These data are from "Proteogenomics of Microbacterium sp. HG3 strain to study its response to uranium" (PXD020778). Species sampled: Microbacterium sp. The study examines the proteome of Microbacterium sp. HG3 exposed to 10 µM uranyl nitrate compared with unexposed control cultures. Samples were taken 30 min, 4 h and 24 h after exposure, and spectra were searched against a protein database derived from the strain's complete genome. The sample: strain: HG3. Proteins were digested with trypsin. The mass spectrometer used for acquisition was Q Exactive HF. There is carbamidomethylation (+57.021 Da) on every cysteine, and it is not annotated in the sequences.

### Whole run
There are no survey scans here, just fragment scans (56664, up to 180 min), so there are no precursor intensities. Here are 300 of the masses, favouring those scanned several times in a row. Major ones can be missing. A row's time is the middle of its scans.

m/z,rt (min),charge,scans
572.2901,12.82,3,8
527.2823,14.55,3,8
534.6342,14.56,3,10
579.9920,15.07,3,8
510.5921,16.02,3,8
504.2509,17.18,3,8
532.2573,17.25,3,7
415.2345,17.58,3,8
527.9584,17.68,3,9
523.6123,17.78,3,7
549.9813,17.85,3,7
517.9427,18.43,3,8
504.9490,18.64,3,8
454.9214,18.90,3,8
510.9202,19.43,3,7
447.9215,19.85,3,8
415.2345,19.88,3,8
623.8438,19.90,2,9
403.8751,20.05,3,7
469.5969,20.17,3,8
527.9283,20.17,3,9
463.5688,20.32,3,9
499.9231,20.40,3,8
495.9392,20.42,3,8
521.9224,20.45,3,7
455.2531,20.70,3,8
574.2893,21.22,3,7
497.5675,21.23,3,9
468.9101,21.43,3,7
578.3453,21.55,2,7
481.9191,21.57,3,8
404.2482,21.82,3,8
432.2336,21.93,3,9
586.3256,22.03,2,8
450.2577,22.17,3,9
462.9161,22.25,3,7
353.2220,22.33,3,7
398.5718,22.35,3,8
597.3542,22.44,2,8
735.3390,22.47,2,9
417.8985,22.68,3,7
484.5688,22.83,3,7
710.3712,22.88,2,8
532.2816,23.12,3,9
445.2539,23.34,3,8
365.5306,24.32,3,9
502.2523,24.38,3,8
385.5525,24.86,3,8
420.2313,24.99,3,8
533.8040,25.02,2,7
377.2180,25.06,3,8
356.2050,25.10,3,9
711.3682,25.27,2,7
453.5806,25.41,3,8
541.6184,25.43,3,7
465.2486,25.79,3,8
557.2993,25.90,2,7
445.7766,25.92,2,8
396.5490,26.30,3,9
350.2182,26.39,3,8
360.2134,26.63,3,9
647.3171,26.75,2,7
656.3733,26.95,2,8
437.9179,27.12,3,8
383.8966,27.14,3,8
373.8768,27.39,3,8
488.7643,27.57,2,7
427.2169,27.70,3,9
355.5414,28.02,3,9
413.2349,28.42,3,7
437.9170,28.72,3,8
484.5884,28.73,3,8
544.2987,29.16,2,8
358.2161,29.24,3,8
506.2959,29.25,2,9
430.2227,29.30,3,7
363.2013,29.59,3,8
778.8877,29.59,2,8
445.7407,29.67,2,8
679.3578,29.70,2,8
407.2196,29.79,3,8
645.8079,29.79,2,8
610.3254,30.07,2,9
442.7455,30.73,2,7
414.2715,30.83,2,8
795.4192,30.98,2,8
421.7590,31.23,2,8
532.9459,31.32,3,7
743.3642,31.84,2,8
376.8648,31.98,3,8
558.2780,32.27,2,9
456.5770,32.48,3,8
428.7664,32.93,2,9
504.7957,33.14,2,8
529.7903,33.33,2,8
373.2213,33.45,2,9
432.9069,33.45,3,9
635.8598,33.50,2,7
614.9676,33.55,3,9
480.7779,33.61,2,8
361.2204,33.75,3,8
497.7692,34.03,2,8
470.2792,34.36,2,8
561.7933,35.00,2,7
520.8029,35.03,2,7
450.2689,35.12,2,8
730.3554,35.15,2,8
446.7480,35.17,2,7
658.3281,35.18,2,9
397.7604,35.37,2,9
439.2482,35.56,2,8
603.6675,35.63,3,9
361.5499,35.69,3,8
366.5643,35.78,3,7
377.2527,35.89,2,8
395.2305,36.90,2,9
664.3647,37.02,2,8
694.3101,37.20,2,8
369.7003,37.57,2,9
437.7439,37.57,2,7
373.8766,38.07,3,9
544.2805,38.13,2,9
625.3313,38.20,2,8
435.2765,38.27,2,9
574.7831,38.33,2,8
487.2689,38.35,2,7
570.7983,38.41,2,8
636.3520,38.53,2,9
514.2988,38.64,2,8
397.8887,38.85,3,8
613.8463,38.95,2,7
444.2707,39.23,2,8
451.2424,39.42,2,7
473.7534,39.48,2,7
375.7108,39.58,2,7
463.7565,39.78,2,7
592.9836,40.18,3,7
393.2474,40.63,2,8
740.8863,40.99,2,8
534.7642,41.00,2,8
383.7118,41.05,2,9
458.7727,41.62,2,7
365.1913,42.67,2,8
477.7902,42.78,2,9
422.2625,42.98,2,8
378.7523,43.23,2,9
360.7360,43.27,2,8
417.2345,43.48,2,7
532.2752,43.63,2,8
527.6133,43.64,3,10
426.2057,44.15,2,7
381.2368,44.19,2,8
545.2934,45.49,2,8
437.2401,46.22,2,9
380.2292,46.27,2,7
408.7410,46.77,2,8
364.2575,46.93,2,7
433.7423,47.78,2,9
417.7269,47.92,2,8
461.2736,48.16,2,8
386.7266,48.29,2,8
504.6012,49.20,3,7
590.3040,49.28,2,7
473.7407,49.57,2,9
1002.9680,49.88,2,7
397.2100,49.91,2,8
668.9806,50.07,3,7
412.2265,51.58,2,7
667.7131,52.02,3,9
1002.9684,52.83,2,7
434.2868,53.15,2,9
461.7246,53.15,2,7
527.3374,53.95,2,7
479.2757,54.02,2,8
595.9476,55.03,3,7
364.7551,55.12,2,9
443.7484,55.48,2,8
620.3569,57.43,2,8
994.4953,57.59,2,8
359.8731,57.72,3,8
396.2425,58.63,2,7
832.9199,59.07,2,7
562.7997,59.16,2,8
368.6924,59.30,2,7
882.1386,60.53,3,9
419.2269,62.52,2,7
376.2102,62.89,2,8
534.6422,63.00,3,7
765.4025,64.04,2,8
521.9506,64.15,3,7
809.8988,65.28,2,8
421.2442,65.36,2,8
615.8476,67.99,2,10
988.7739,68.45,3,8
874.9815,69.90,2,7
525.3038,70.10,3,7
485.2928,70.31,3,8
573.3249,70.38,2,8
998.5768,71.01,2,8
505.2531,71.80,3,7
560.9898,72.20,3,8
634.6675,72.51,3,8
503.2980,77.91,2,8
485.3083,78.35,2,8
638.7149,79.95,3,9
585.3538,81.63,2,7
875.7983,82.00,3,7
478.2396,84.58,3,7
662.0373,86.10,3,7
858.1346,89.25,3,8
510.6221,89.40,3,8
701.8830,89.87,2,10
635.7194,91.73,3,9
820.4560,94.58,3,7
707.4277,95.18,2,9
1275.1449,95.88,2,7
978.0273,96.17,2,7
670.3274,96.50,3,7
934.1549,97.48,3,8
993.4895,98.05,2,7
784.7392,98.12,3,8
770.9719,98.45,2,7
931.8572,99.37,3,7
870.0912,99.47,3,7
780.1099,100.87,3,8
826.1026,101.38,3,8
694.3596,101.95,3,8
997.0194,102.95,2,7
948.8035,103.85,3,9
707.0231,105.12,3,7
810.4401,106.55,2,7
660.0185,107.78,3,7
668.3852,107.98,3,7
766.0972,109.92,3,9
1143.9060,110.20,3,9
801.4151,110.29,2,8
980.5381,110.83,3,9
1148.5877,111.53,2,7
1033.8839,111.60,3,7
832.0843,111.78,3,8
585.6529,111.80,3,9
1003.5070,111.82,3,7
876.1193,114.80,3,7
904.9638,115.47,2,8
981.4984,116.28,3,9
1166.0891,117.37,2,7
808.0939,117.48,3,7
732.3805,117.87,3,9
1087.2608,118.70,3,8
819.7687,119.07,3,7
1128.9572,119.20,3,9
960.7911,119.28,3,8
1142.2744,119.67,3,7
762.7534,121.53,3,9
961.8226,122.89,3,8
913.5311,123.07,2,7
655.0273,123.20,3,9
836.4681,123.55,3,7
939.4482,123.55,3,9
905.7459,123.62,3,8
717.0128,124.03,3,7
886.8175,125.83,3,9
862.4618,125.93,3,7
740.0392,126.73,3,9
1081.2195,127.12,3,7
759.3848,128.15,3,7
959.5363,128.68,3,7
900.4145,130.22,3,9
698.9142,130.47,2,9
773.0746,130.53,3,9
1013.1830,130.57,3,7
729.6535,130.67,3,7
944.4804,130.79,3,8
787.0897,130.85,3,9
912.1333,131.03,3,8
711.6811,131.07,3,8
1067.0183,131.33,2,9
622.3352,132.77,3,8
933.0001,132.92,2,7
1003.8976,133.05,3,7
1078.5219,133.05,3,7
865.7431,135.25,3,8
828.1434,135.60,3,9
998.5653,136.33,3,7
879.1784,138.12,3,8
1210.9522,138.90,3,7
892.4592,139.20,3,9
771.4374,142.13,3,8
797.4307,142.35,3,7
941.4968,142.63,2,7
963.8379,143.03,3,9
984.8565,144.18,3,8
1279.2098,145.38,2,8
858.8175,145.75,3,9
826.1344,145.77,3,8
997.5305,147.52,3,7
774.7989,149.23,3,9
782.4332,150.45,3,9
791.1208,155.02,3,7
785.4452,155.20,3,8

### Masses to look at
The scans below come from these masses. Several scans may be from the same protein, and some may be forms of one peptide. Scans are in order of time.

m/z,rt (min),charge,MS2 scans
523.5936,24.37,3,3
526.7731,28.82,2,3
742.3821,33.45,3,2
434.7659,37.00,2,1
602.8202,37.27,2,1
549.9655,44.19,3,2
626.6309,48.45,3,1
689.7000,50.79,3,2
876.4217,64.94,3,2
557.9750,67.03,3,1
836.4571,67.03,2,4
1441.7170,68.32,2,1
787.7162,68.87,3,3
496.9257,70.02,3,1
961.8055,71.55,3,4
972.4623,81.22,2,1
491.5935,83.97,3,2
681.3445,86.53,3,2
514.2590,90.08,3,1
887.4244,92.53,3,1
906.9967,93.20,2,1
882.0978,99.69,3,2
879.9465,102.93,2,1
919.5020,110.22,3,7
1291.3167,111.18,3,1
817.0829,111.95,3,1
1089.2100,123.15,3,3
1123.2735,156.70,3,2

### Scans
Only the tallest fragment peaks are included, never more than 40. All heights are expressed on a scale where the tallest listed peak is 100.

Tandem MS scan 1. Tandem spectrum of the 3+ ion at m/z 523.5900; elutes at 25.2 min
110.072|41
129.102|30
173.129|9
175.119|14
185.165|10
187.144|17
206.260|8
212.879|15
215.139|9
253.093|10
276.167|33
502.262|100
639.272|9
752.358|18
Assignment: ISEAHDVLSDPETR
Reliability: 90%
Alternative assignments: none
Identified fragments: 110.072 = imm H, 173.129 = a2, 175.119 = y1, 253.093 = int(HD), 276.167 = y2, 502.262 = y4, 752.358 = b7

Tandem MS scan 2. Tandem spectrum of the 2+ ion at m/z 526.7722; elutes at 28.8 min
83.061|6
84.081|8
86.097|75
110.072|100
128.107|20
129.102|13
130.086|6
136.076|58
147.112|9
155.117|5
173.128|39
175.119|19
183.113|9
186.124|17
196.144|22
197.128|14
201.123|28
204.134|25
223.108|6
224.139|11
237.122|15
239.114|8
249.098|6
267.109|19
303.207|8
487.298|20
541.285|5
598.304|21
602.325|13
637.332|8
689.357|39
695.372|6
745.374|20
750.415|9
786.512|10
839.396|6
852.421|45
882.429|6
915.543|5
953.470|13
Assignment: VTYSDALQR
Reliability: 99%
Alternative assignments: none
Identified fragments: 86.097 = imm L/I, 136.076 = imm Y, 173.128 = a2, 175.119 = y1, 183.113 = b2-H2O, 201.123 = b2, 487.298 = y4, 602.325 = y5, 689.357 = y6, 852.421 = y7, 953.470 = y8

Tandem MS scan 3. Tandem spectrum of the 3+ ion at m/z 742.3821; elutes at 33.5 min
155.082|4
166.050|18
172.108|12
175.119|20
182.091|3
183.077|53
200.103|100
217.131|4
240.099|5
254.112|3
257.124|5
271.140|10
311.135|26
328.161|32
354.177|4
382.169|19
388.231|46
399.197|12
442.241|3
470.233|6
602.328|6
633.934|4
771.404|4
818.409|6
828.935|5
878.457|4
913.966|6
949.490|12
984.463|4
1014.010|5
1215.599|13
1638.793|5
Assignment: AQQAAVDAVRPGATASEVDAAAR
Reliability: 99%
Alternative assignments: none
Identified fragments: 155.082 = int(PG), 172.108 = a2, 175.119 = y1, 182.091 = b2-H2O, 183.077 = b2-NH3, 200.103 = b2, 257.124 = int(QQ), 271.140 = int(QAA), 311.135 = b3-NH3, 328.161 = b3, 382.169 = b4-NH3, 388.231 = y4, 399.197 = b4, 442.241 = a5, 470.233 = b5, 602.328 = y6, 771.404 = y16(2+), 818.409 = y8, 828.935 = y17(2+), 878.457 = y18(2+), 913.966 = y19(2+), 949.490 = y20(2+), 1215.599 = y13, 1638.793 = y17-H2O

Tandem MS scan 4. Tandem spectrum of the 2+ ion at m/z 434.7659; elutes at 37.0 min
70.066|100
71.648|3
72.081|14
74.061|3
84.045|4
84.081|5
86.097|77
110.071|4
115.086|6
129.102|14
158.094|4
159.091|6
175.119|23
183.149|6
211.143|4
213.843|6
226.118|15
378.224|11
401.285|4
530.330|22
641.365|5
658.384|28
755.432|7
Assignment: LPQELIR
Reliability: 99%
Alternative assignments: none
Identified fragments: 70.066 = imm P, 84.045 = imm E-H2O, 86.097 = imm L/I, 158.094 = y1-NH3, 175.119 = y1, 183.149 = a2, 211.143 = b2, 226.118 = int(PQ), 378.224 = y6(2+), 401.285 = y3, 530.330 = y4, 641.365 = y5-NH3, 658.384 = y5, 755.432 = y6

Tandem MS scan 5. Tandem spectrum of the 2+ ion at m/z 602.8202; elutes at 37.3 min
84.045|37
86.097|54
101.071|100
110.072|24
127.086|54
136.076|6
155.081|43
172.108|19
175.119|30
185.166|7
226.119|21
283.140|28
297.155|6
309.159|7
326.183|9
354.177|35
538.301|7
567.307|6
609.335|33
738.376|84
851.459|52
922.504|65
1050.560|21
Assignment: GPQAIEAVTYR
Reliability: 99%
Alternative assignments: none
Identified fragments: 84.045 = imm E-H2O, 86.097 = imm L/I, 101.071 = imm Q, 127.086 = a2, 136.076 = imm Y, 155.081 = b2, 175.119 = y1, 226.119 = int(PQ), 283.140 = b3, 297.155 = int(PQA), 326.183 = a4, 354.177 = b4, 538.301 = y4, 609.335 = y5, 738.376 = y6, 851.459 = y7, 922.504 = y8, 1050.560 = y9

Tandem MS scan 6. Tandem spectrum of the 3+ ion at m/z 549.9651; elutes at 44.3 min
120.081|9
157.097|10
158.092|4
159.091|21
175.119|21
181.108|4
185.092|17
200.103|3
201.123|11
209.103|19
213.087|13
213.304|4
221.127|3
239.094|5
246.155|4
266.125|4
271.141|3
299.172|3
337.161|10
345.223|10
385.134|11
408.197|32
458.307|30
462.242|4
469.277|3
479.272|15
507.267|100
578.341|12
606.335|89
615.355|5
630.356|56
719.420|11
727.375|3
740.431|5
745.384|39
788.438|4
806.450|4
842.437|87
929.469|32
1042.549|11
Assignment: HAGAAVVLSPDGDIVAR
Reliability: 99%
Alternative assignments: none
Identified fragments: 157.097 = int(SP-CO), 158.092 = y1-NH3, 175.119 = y1, 181.108 = a2, 185.092 = int(SP), 200.103 = int(AGA), 201.123 = int(LS), 209.103 = b2, 213.087 = int(PD), 246.155 = y2, 266.125 = b3, 271.141 = int(AGAA), 299.172 = int(GAAV), 337.161 = b4, 345.223 = y3, 385.134 = int(PDGD), 408.197 = b5, 458.307 = y4, 479.272 = a6, 507.267 = b6, 578.341 = a7, 606.335 = b7, 630.356 = y6, 719.420 = b8, 727.375 = y7-H2O, 745.384 = y7, 788.438 = b9-H2O, 806.450 = b9, 842.437 = y8, 929.469 = y9, 1042.549 = y10

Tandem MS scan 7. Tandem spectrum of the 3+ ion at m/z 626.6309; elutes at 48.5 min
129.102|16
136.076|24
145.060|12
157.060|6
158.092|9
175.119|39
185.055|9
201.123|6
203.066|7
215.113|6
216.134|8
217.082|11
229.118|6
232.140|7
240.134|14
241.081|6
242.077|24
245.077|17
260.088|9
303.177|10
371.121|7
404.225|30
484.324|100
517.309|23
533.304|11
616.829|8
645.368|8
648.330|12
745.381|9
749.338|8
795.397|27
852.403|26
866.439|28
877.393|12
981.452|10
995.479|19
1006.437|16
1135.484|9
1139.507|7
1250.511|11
Assignment: GSDEEQYWAGRDPIVR
Reliability: 90%
Alternative assignments: none
Identified fragments: 136.076 = imm Y, 145.060 = b2, 158.092 = y1-NH3, 175.119 = y1, 185.055 = int(SD-H2O), 203.066 = int(SD), 217.082 = int(DE-CO), 242.077 = b3-H2O, 245.077 = int(DE), 260.088 = b3, 371.121 = b4-H2O, 484.324 = y4, 616.829 = y10(2+), 745.381 = y12(2+)

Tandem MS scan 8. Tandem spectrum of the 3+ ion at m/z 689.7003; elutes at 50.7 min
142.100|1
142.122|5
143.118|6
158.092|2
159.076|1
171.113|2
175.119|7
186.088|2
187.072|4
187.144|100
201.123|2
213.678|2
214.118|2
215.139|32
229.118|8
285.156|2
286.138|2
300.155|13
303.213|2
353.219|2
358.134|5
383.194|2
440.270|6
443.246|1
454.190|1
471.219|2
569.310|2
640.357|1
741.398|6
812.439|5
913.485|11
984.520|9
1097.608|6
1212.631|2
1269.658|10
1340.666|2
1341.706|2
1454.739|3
Assignment: TIIDAVNAGDLATATAEHKR
Reliability: 99%
Alternative assignments: none
Identified fragments: 143.118 = int(AV-CO), 158.092 = y1-NH3, 159.076 = int(DA-CO), 171.113 = int(AV), 175.119 = y1, 186.088 = int(NA), 187.072 = int(DA), 187.144 = a2, 201.123 = int(ID-CO), 214.118 = int(VN), 215.139 = b2, 229.118 = int(ID), 285.156 = y4(2+), 286.138 = int(DAV), 300.155 = int(IDA), 303.213 = y2, 358.134 = int(NAGD), 440.270 = y3, 443.246 = b4, 569.310 = y4, 640.357 = y5, 741.398 = y6, 812.439 = y7, 913.485 = y8, 984.520 = y9, 1097.608 = y10, 1212.631 = y11, 1269.658 = y12, 1340.666 = y13, 1454.739 = y14

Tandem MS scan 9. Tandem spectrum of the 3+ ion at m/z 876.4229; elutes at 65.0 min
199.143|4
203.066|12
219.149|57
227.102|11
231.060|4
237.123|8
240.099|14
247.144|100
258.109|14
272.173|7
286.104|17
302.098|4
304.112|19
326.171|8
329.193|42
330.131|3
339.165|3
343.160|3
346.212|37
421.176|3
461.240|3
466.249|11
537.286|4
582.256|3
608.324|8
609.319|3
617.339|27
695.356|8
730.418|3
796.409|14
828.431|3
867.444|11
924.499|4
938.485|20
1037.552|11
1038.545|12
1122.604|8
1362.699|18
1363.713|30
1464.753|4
Assignment: VFVVDDASTDDTPEVVAATSAAHPGR
Reliability: 90%
Alternative assignments: none
Identified fragments: 199.143 = int(VV), 203.066 = int(DD-CO), 219.149 = a2, 227.102 = int(PE), 231.060 = int(DD), 247.144 = b2, 286.104 = int(STD-H2O), 302.098 = int(DDA), 304.112 = int(STD), 326.171 = int(PEV), 329.193 = y3, 330.131 = int(VDD), 346.212 = b3, 461.240 = int(FVVD), 466.249 = y4, 537.286 = y5, 608.324 = y6, 695.356 = y7, 796.409 = y8, 867.444 = y9, 938.485 = y10, 1037.552 = y11, 1362.699 = y14, 1363.713 = y14 isotope

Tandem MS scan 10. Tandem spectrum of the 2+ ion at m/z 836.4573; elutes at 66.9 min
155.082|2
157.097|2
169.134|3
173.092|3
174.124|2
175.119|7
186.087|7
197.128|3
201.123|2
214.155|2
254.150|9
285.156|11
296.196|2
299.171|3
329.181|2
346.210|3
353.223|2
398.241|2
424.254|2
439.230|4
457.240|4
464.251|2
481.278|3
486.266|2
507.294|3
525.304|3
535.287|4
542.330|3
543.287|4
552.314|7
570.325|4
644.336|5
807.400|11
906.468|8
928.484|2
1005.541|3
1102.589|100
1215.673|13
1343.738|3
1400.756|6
Assignment: ATVGQLPVVYTGPVDR
Reliability: 99%
Alternative assignments: none
Identified fragments: 155.082 = b2-H2O, 157.097 = int(VG), 169.134 = int(PV-CO), 173.092 = b2, 175.119 = y1, 186.087 = int(GQ), 197.128 = int(PV), 201.123 = int(TV), 254.150 = b3-H2O, 285.156 = int(VGQ), 296.196 = int(PVV), 299.171 = int(GQL), 329.181 = b4, 398.241 = int(VGQL), 439.230 = b5-H2O, 457.240 = b5, 486.266 = y4, 542.330 = a6, 543.287 = y5, 552.314 = b6-H2O, 570.325 = b6, 644.336 = y6, 807.400 = y7, 906.468 = y8, 1005.541 = y9, 1102.589 = y10, 1215.673 = y11, 1343.738 = y12, 1400.756 = y13

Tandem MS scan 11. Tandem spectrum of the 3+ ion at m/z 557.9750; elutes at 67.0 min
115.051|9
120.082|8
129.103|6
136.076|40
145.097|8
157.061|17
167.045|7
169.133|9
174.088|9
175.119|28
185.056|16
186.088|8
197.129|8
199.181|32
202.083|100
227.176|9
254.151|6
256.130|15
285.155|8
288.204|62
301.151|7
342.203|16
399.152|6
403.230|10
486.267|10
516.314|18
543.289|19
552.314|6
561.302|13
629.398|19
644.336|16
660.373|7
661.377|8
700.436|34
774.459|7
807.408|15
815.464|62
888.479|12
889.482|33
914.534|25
The same neutral mass as scan 10, at another charge and at about the same time. The peaks in common include that scan's y1, y4, y5, y6 and y7.
Assignment: ATVGQLPVVYTGPVDR
Reliability: 90%
Alternative assignments: none
Identified fragments: 136.076 = imm Y, 145.097 = a2, 175.119 = y1, 254.151 = b3-H2O, 486.267 = y4, 543.289 = y5, 552.314 = b6-H2O, 644.336 = y6, 807.408 = y7
Likely co-fragmented peptide: IIDLVLESGR [z=2] - 227.176 = b2, 342.203 = b3, 561.302 = y5, 660.373 = y6, 888.479 = y8

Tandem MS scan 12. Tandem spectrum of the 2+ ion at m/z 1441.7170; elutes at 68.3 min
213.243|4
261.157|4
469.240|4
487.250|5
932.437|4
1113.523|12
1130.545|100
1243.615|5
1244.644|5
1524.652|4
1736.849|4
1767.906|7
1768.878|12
Assignment: GSASAIISANGGEPENALIPTNTNEVNGGK
Reliability: 60%
Alternative assignments: none
Identified fragments: 261.157 = y3, 469.240 = b6-H2O, 487.250 = b6, 932.437 = y9, 1113.523 = y11-NH3, 1130.545 = y11, 1243.615 = y12, 1767.906 = y17

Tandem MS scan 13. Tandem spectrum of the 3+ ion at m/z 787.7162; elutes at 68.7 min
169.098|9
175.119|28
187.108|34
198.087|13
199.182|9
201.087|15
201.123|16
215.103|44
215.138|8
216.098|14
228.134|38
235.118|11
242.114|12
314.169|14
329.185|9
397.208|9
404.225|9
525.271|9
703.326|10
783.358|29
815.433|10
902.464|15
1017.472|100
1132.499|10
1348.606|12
Assignment: VDVQSIITSASQDPHSYEASAR
Reliability: 90%
Alternative assignments: none
Identified fragments: 175.119 = y1, 187.108 = a2, 198.087 = int(QS-H2O), 201.087 = int(EA), 201.123 = int(SI), 215.103 = b2, 215.138 = int(IT), 216.098 = int(QS), 228.134 = int(VQ), 235.118 = int(PH), 314.169 = b3, 404.225 = y4, 783.358 = y7, 1017.472 = y9, 1132.499 = y10

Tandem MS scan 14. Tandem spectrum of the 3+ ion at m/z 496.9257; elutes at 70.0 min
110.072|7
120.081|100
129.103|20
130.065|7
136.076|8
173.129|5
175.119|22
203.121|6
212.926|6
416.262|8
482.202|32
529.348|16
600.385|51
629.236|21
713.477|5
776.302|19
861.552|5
Assignment: HGTDAM(ox)FLALLQR
Reliability: 99%
Alternative assignments: none
Identified fragments: 110.072 = imm H, 120.081 = imm F, 175.119 = y1, 416.262 = y3, 482.202 = b5, 529.348 = y4, 600.385 = y5, 629.236 = b6, 713.477 = y6, 776.302 = b7

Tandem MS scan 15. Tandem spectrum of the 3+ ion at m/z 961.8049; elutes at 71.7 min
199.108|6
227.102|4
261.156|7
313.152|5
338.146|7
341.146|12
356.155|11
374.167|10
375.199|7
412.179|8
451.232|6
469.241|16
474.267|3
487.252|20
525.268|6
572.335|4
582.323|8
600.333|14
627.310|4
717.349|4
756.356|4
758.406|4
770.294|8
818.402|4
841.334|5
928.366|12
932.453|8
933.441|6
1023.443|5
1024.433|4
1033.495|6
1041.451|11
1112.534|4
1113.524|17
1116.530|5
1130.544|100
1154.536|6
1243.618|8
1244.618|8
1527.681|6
Assignment: GSASAIISAN(deam)GGEPENALIPTNTNEVNGGK
Reliability: 85%
Alternative assignments: none
Identified fragments: 199.108 = int(PT), 227.102 = int(EP), 261.156 = y3, 313.152 = int(PTN), 341.146 = int(PEN), 356.155 = b5-H2O, 374.167 = b5, 375.199 = y4, 469.241 = b6-H2O, 474.267 = y5, 487.252 = b6, 525.268 = int(PENAL), 582.323 = b7-H2O, 600.333 = b7, 717.349 = y7, 758.406 = b9, 818.402 = y8, 932.453 = y9, 1033.495 = y10, 1112.534 = y11-H2O, 1113.524 = y11-NH3, 1116.530 = b13, 1130.544 = y11, 1243.618 = y12, 1244.618 = y12 isotope, 1527.681 = b17

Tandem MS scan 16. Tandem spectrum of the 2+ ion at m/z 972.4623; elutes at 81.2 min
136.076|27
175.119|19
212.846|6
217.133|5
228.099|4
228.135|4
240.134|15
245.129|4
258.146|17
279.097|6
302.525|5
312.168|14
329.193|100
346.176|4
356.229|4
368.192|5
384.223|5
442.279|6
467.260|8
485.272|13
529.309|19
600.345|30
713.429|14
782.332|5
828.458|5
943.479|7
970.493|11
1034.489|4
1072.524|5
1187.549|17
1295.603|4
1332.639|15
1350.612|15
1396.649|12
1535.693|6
Assignment: YDLGVTGGFGADGAM(ox)ELVR
Reliability: 90%
Alternative assignments: none
Identified fragments: 136.076 = imm Y, 175.119 = y1, 279.097 = b2, 970.493 = y10-CH4SO, 1034.489 = y10, 1295.603 = y13, 1396.649 = y14
Likely co-fragmented peptide: EKGAVPFTYTGDLGQYDEDDIASIPGR [z=3] - 258.146 = b2, 329.193 = y3, 442.279 = y4, 485.272 = b5, 529.309 = y5, 600.345 = y6, 713.429 = y7, 828.458 = y8, 943.479 = y9, 1072.524 = y10, 1187.549 = y11, 1350.612 = y12, 1535.693 = y14

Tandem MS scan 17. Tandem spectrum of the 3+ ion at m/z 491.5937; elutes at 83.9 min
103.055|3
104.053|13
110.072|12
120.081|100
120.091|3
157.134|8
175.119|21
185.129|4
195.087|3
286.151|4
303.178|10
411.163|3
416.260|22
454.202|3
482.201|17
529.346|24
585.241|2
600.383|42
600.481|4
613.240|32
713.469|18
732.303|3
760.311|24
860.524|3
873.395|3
Compared with scan 14, this peptide measures about 16.00 Da lighter. Recurring here: that scan's b5, y1, y3, y4, y5 and y6. Moved by the same mass: that scan's b6 to 613.240, b7 to 760.311.
Assignment: HGTDAMFLALLQR
Reliability: 99%
Alternative assignments: none
Identified fragments: 104.053 = imm M, 110.072 = imm H, 120.081 = imm F, 157.134 = int(LA-CO), 175.119 = y1, 185.129 = int(LA), 195.087 = b2, 286.151 = y2-NH3, 303.178 = y2, 411.163 = b4, 416.260 = y3, 454.202 = a5, 482.201 = b5, 529.346 = y4, 585.241 = a6, 600.383 = y5, 613.240 = b6, 713.469 = y6, 760.311 = b7, 860.524 = y7, 873.395 = b8

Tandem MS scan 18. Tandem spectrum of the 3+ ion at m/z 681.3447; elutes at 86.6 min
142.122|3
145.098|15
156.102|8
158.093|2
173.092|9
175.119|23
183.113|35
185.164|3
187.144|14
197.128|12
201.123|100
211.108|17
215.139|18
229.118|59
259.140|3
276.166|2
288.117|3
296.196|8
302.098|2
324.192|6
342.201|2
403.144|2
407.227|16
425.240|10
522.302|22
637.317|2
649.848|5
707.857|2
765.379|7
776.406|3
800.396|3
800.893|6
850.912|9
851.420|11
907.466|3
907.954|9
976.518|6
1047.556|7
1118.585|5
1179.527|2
Assignment: EVITADDYAASLRDFVTR
Reliability: 90%
Alternative assignments: none
Identified fragments: 145.098 = int(TA-CO), 158.093 = y1-NH3, 173.092 = int(TA), 175.119 = y1, 187.144 = int(IT-CO), 197.128 = int(IT-H2O), 201.123 = a2, 211.108 = b2-H2O, 215.139 = int(IT), 229.118 = b2, 259.140 = y2-NH3, 276.166 = y2, 288.117 = int(TAD), 302.098 = int(ADD), 324.192 = b3-H2O, 342.201 = b3, 403.144 = int(TADD), 425.240 = b4-H2O, 522.302 = y4, 649.848 = y11(2+), 776.406 = y6-NH3, 800.396 = y14(2+), 850.912 = y15(2+), 851.420 = y15(2+) isotope, 907.466 = y16(2+), 976.518 = y8-NH3, 1047.556 = y9-NH3, 1118.585 = y10-NH3

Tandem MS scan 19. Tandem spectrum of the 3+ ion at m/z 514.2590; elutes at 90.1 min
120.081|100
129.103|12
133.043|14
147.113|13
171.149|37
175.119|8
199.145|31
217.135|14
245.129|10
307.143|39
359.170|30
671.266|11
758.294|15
Assignment: VVLPFNISCGFCK
Reliability: 90%
Alternative assignments: none
Identified fragments: 120.081 = imm F, 129.103 = y1-H2O, 133.043 = imm C(cam), 147.113 = y1, 171.149 = a2, 199.145 = b2, 217.135 = int(PF-CO), 245.129 = int(PF), 307.143 = y2, 359.170 = int(PFN), 671.266 = y5, 758.294 = y6

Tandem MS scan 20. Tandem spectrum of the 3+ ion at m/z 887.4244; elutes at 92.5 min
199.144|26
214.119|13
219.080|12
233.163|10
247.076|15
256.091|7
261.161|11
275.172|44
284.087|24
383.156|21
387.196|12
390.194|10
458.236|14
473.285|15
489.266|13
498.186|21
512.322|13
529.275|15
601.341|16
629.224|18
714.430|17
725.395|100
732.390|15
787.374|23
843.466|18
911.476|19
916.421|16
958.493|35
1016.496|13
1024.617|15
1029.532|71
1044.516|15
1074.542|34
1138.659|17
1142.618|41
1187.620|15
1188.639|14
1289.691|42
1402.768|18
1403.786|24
Assignment: VVVSDGGHFIGWANM(ox)YWPVAAPDR
Reliability: 90%
Alternative assignments: none
Identified fragments: 199.144 = b2, 387.196 = y3, 458.236 = y4, 529.275 = y5, 725.395 = y7, 911.476 = y8, 1074.542 = y9

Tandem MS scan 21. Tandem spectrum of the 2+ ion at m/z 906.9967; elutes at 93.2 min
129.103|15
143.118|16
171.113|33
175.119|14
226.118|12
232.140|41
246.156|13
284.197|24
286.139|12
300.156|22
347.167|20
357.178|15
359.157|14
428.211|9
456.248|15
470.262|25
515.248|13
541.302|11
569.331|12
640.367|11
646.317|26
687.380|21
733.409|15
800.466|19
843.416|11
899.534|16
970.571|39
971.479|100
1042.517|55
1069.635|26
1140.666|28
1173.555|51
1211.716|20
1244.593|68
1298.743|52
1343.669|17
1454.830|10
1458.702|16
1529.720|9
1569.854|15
Assignment: DKDGVSAAVAVLGLAAEAR
Reliability: 99%
Alternative assignments: none
Identified fragments: 175.119 = y1, 226.118 = b2-H2O, 246.156 = y2, 284.197 = int(AVL), 359.157 = b3, 515.248 = b5, 687.380 = y7, 800.466 = y8, 843.416 = b9, 899.534 = y9, 970.571 = y10, 1069.635 = y11, 1140.666 = y12, 1211.716 = y13, 1298.743 = y14, 1454.830 = y16, 1569.854 = y17

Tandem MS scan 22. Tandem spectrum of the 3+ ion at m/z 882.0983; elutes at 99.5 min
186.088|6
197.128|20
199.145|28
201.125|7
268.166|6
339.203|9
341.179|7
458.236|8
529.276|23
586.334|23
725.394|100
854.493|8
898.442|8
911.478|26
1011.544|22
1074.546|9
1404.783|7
Against scan 20, this peptide measures about 15.98 Da lighter. The peaks in common include that scan's b2, y4, y5, y7, y8 and y9.
Assignment: VVVSDGGHFIGWANMYWPVAAPDR
Reliability: 90%
Alternative assignments: none
Identified fragments: 186.088 = int(AN), 197.128 = int(PV), 199.145 = b2, 268.166 = int(PVA), 339.203 = int(PVAA), 458.236 = y4, 529.276 = y5, 725.394 = y7, 898.442 = b9, 911.478 = y8, 1011.544 = b10, 1074.546 = y9

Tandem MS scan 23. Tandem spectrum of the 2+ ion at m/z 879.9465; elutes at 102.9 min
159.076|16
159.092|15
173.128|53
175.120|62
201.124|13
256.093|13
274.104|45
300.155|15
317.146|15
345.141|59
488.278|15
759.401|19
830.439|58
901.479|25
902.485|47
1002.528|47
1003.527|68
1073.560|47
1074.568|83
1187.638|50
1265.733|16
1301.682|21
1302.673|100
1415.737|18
Assignment: GTDAIDLATAAAAEAIER
Reliability: 99%
Alternative assignments: none
Identified fragments: 159.076 = b2, 175.120 = y1, 256.093 = b3-H2O, 274.104 = b3, 300.155 = int(DAI), 317.146 = a4, 345.141 = b4, 488.278 = y4, 759.401 = y7, 830.439 = y8, 901.479 = y9, 1002.528 = y10, 1073.560 = y11, 1301.682 = y13

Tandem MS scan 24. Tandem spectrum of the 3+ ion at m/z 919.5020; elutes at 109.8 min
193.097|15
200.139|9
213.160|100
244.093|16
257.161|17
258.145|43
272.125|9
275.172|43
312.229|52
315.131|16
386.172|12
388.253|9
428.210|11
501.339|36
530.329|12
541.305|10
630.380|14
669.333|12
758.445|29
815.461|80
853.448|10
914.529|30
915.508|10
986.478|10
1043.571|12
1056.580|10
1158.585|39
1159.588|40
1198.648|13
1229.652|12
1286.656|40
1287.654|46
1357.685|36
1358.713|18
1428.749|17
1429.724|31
Assignment: no reliable match

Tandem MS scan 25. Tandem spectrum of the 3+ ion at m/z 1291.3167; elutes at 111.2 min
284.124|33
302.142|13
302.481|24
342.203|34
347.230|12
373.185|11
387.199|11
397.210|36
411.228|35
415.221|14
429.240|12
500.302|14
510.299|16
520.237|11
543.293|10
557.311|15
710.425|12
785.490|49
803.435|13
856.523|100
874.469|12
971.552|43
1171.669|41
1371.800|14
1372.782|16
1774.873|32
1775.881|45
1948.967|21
Assignment: ILDSVFAGLAFYDGDGALVNDM(ox)AESITVDAPNKVTVK
Reliability: 90%
Alternative assignments: none
Identified fragments: 284.124 = int(DAP), 342.203 = b3, 347.230 = y3, 411.228 = b4-H2O, 415.221 = int(LDSV), 429.240 = b4, 510.299 = b5-H2O, 785.490 = y7, 803.435 = b8, 856.523 = y8, 971.552 = y9, 1171.669 = y11, 1371.800 = y13

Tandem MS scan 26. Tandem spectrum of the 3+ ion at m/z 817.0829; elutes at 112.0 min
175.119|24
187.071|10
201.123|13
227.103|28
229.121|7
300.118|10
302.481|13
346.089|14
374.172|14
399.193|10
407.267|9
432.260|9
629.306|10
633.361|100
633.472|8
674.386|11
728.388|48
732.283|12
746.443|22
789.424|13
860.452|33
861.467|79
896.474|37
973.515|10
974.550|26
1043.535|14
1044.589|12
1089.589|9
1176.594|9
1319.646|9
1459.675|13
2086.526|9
Assignment: ESTVVLTSGDGGGLMAIADLESAVR at M+1
Reliability: 90%
Alternative assignments: none
Identified fragments: 175.119 = y1, 300.118 = b3-H2O, 399.193 = b4-H2O, 432.260 = y4, 674.386 = y6, 789.424 = y7, 860.452 = y8, 973.515 = y9, 1044.589 = y10

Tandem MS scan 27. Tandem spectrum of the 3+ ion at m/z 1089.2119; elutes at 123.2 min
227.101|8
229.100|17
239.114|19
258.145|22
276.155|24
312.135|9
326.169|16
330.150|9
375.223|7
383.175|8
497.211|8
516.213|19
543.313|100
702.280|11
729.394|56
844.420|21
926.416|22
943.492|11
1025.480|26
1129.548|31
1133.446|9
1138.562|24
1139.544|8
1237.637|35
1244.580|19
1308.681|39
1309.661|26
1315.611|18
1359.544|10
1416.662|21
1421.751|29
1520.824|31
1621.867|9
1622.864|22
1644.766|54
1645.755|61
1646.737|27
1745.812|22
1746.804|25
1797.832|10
Assignment: THSGNPFGQVLVALVTPMTADGEVDWPAVEK
Reliability: 99%
Alternative assignments: none
Identified fragments: 229.100 = int(PM), 239.114 = b2, 258.145 = y2-H2O, 276.155 = y2, 330.150 = int(TPM), 375.223 = y3, 497.211 = b5, 516.213 = int(PMTAD), 543.313 = y5, 729.394 = y6, 844.420 = y7, 926.416 = b9, 943.492 = y8, 1025.480 = b10, 1129.548 = y10, 1138.562 = b11, 1237.637 = b12, 1244.580 = y11, 1308.681 = b13, 1315.611 = y12, 1416.662 = y13, 1421.751 = b14, 1520.824 = b15, 1621.867 = b16, 1644.766 = y15, 1745.812 = y16, 1746.804 = y16 isotope

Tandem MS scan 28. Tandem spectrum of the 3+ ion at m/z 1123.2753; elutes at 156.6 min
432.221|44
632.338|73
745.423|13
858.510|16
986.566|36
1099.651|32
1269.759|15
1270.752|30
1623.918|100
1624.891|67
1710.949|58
Assignment: SLVQETQESSAVLATLSPAGEGLLQLISLAERG
Reliability: 90%
Alternative assignments: none
Identified fragments: 432.221 = y4, 632.338 = y6, 745.423 = y7, 858.510 = y8, 986.566 = y9, 1099.651 = y10, 1269.759 = y12, 1623.918 = y16, 1710.949 = y17

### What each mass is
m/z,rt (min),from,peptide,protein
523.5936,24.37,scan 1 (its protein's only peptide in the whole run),ISEAHDVLSDPETR,Molecular chaperone DnaJ (A0A4Y4B2B9) (rests on one peptide)
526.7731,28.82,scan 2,VTYSDALQR,-
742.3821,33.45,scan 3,AQQAAVDAVRPGATASEVDAAAR,-
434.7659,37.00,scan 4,LPQELIR,-
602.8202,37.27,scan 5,GPQAIEAVTYR,2-oxoisovalerate dehydrogenase subunit alpha (A0A4Y4B3I6)
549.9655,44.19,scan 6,HAGAAVVLSPDGDIVAR,-
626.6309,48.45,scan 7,GSDEEQYWAGRDPIVR,2-oxoisovalerate dehydrogenase subunit alpha (A0A4Y4B3I6)
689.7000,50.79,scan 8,TIIDAVNAGDLATATAEHKR,dapA
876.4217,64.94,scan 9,VFVVDDASTDDTPEVVAATSAAHPGR,-
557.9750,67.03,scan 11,ATVGQLPVVYTGPVDR,-
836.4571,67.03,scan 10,ATVGQLPVVYTGPVDR,-
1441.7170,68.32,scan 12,GSASAIISANGGEPENALIPTNTNEVNGGK (uncertain),"ABC transporter substrate-binding protein (A0A4Y4B843), if the peptide is right"
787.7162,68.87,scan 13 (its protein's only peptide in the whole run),VDVQSIITSASQDPHSYEASAR,Zinc ABC transporter substrate-binding protein (A0ACD4B568) (rests on one peptide)
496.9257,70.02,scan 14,HGTDAM(ox)FLALLQR,Transcription antitermination factor NusB (A0AAJ6ARH7)
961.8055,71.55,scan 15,GSASAIISAN(deam)GGEPENALIPTNTNEVNGGK,ABC transporter substrate-binding protein (A0A4Y4B843)
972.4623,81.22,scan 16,YDLGVTGGFGADGAM(ox)ELVR,Thiamine pyrophosphate-binding protein (A0ACD4B9P6)
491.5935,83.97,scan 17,HGTDAMFLALLQR,Transcription antitermination factor NusB (A0AAJ6ARH7)
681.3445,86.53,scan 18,EVITADDYAASLRDFVTR,-
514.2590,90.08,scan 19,VVLPFNISCGFCK,-
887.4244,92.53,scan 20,VVVSDGGHFIGWANM(ox)YWPVAAPDR,Thiamine pyrophosphate-binding protein (A0ACD4B9P6)
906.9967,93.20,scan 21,DKDGVSAAVAVLGLAAEAR,-
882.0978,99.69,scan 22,VVVSDGGHFIGWANMYWPVAAPDR,Thiamine pyrophosphate-binding protein (A0ACD4B9P6)
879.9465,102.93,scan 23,GTDAIDLATAAAAEAIER,-
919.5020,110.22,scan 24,unknown,-
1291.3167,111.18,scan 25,ILDSVFAGLAFYDGDGALVNDM(ox)AESITVDAPNKVTVK,ABC transporter substrate-binding protein (A0A4Y4B843)
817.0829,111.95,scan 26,ESTVVLTSGDGGGLMAIADLESAVR at M+1,Thiamine pyrophosphate-binding protein (A0ACD4B9P6)
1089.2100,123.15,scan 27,THSGNPFGQVLVALVTPMTADGEVDWPAVEK,dapA
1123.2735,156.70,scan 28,SLVQETQESSAVLATLSPAGEGLLQLISLAERG,-

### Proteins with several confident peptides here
- Scans 5 and 7: 2 peptides of 2-oxoisovalerate dehydrogenase subunit alpha (MLI01_03240, A0A4Y4B3I6, Microbacterium maritypicum). These scans cover residues 260-270 and 285-300 of its 375 residues.
- Scans 8 and 27: 2 peptides of 4-hydroxy-tetrahydrodipicolinate synthase (dapA, A0ACD4B237, Microbacterium maritypicum). These scans cover residues 2-32 and 220-239 of its 325 residues.
- Scans 15 and 25: 2 peptides of ABC transporter substrate-binding protein (MLI01_17770, A0A4Y4B843, Microbacterium maritypicum). These scans cover residues 37-103 of its 547 residues. Scan 12 may belong here too.
- Scans 16, 20, 22 and 26: 3 peptides of Thiamine pyrophosphate-binding protein (NMQ05_05720, A0ACD4B9P6, Microbacterium maritypicum). These scans cover residues 244-262, 375-398 and 425-449 of its 549 residues.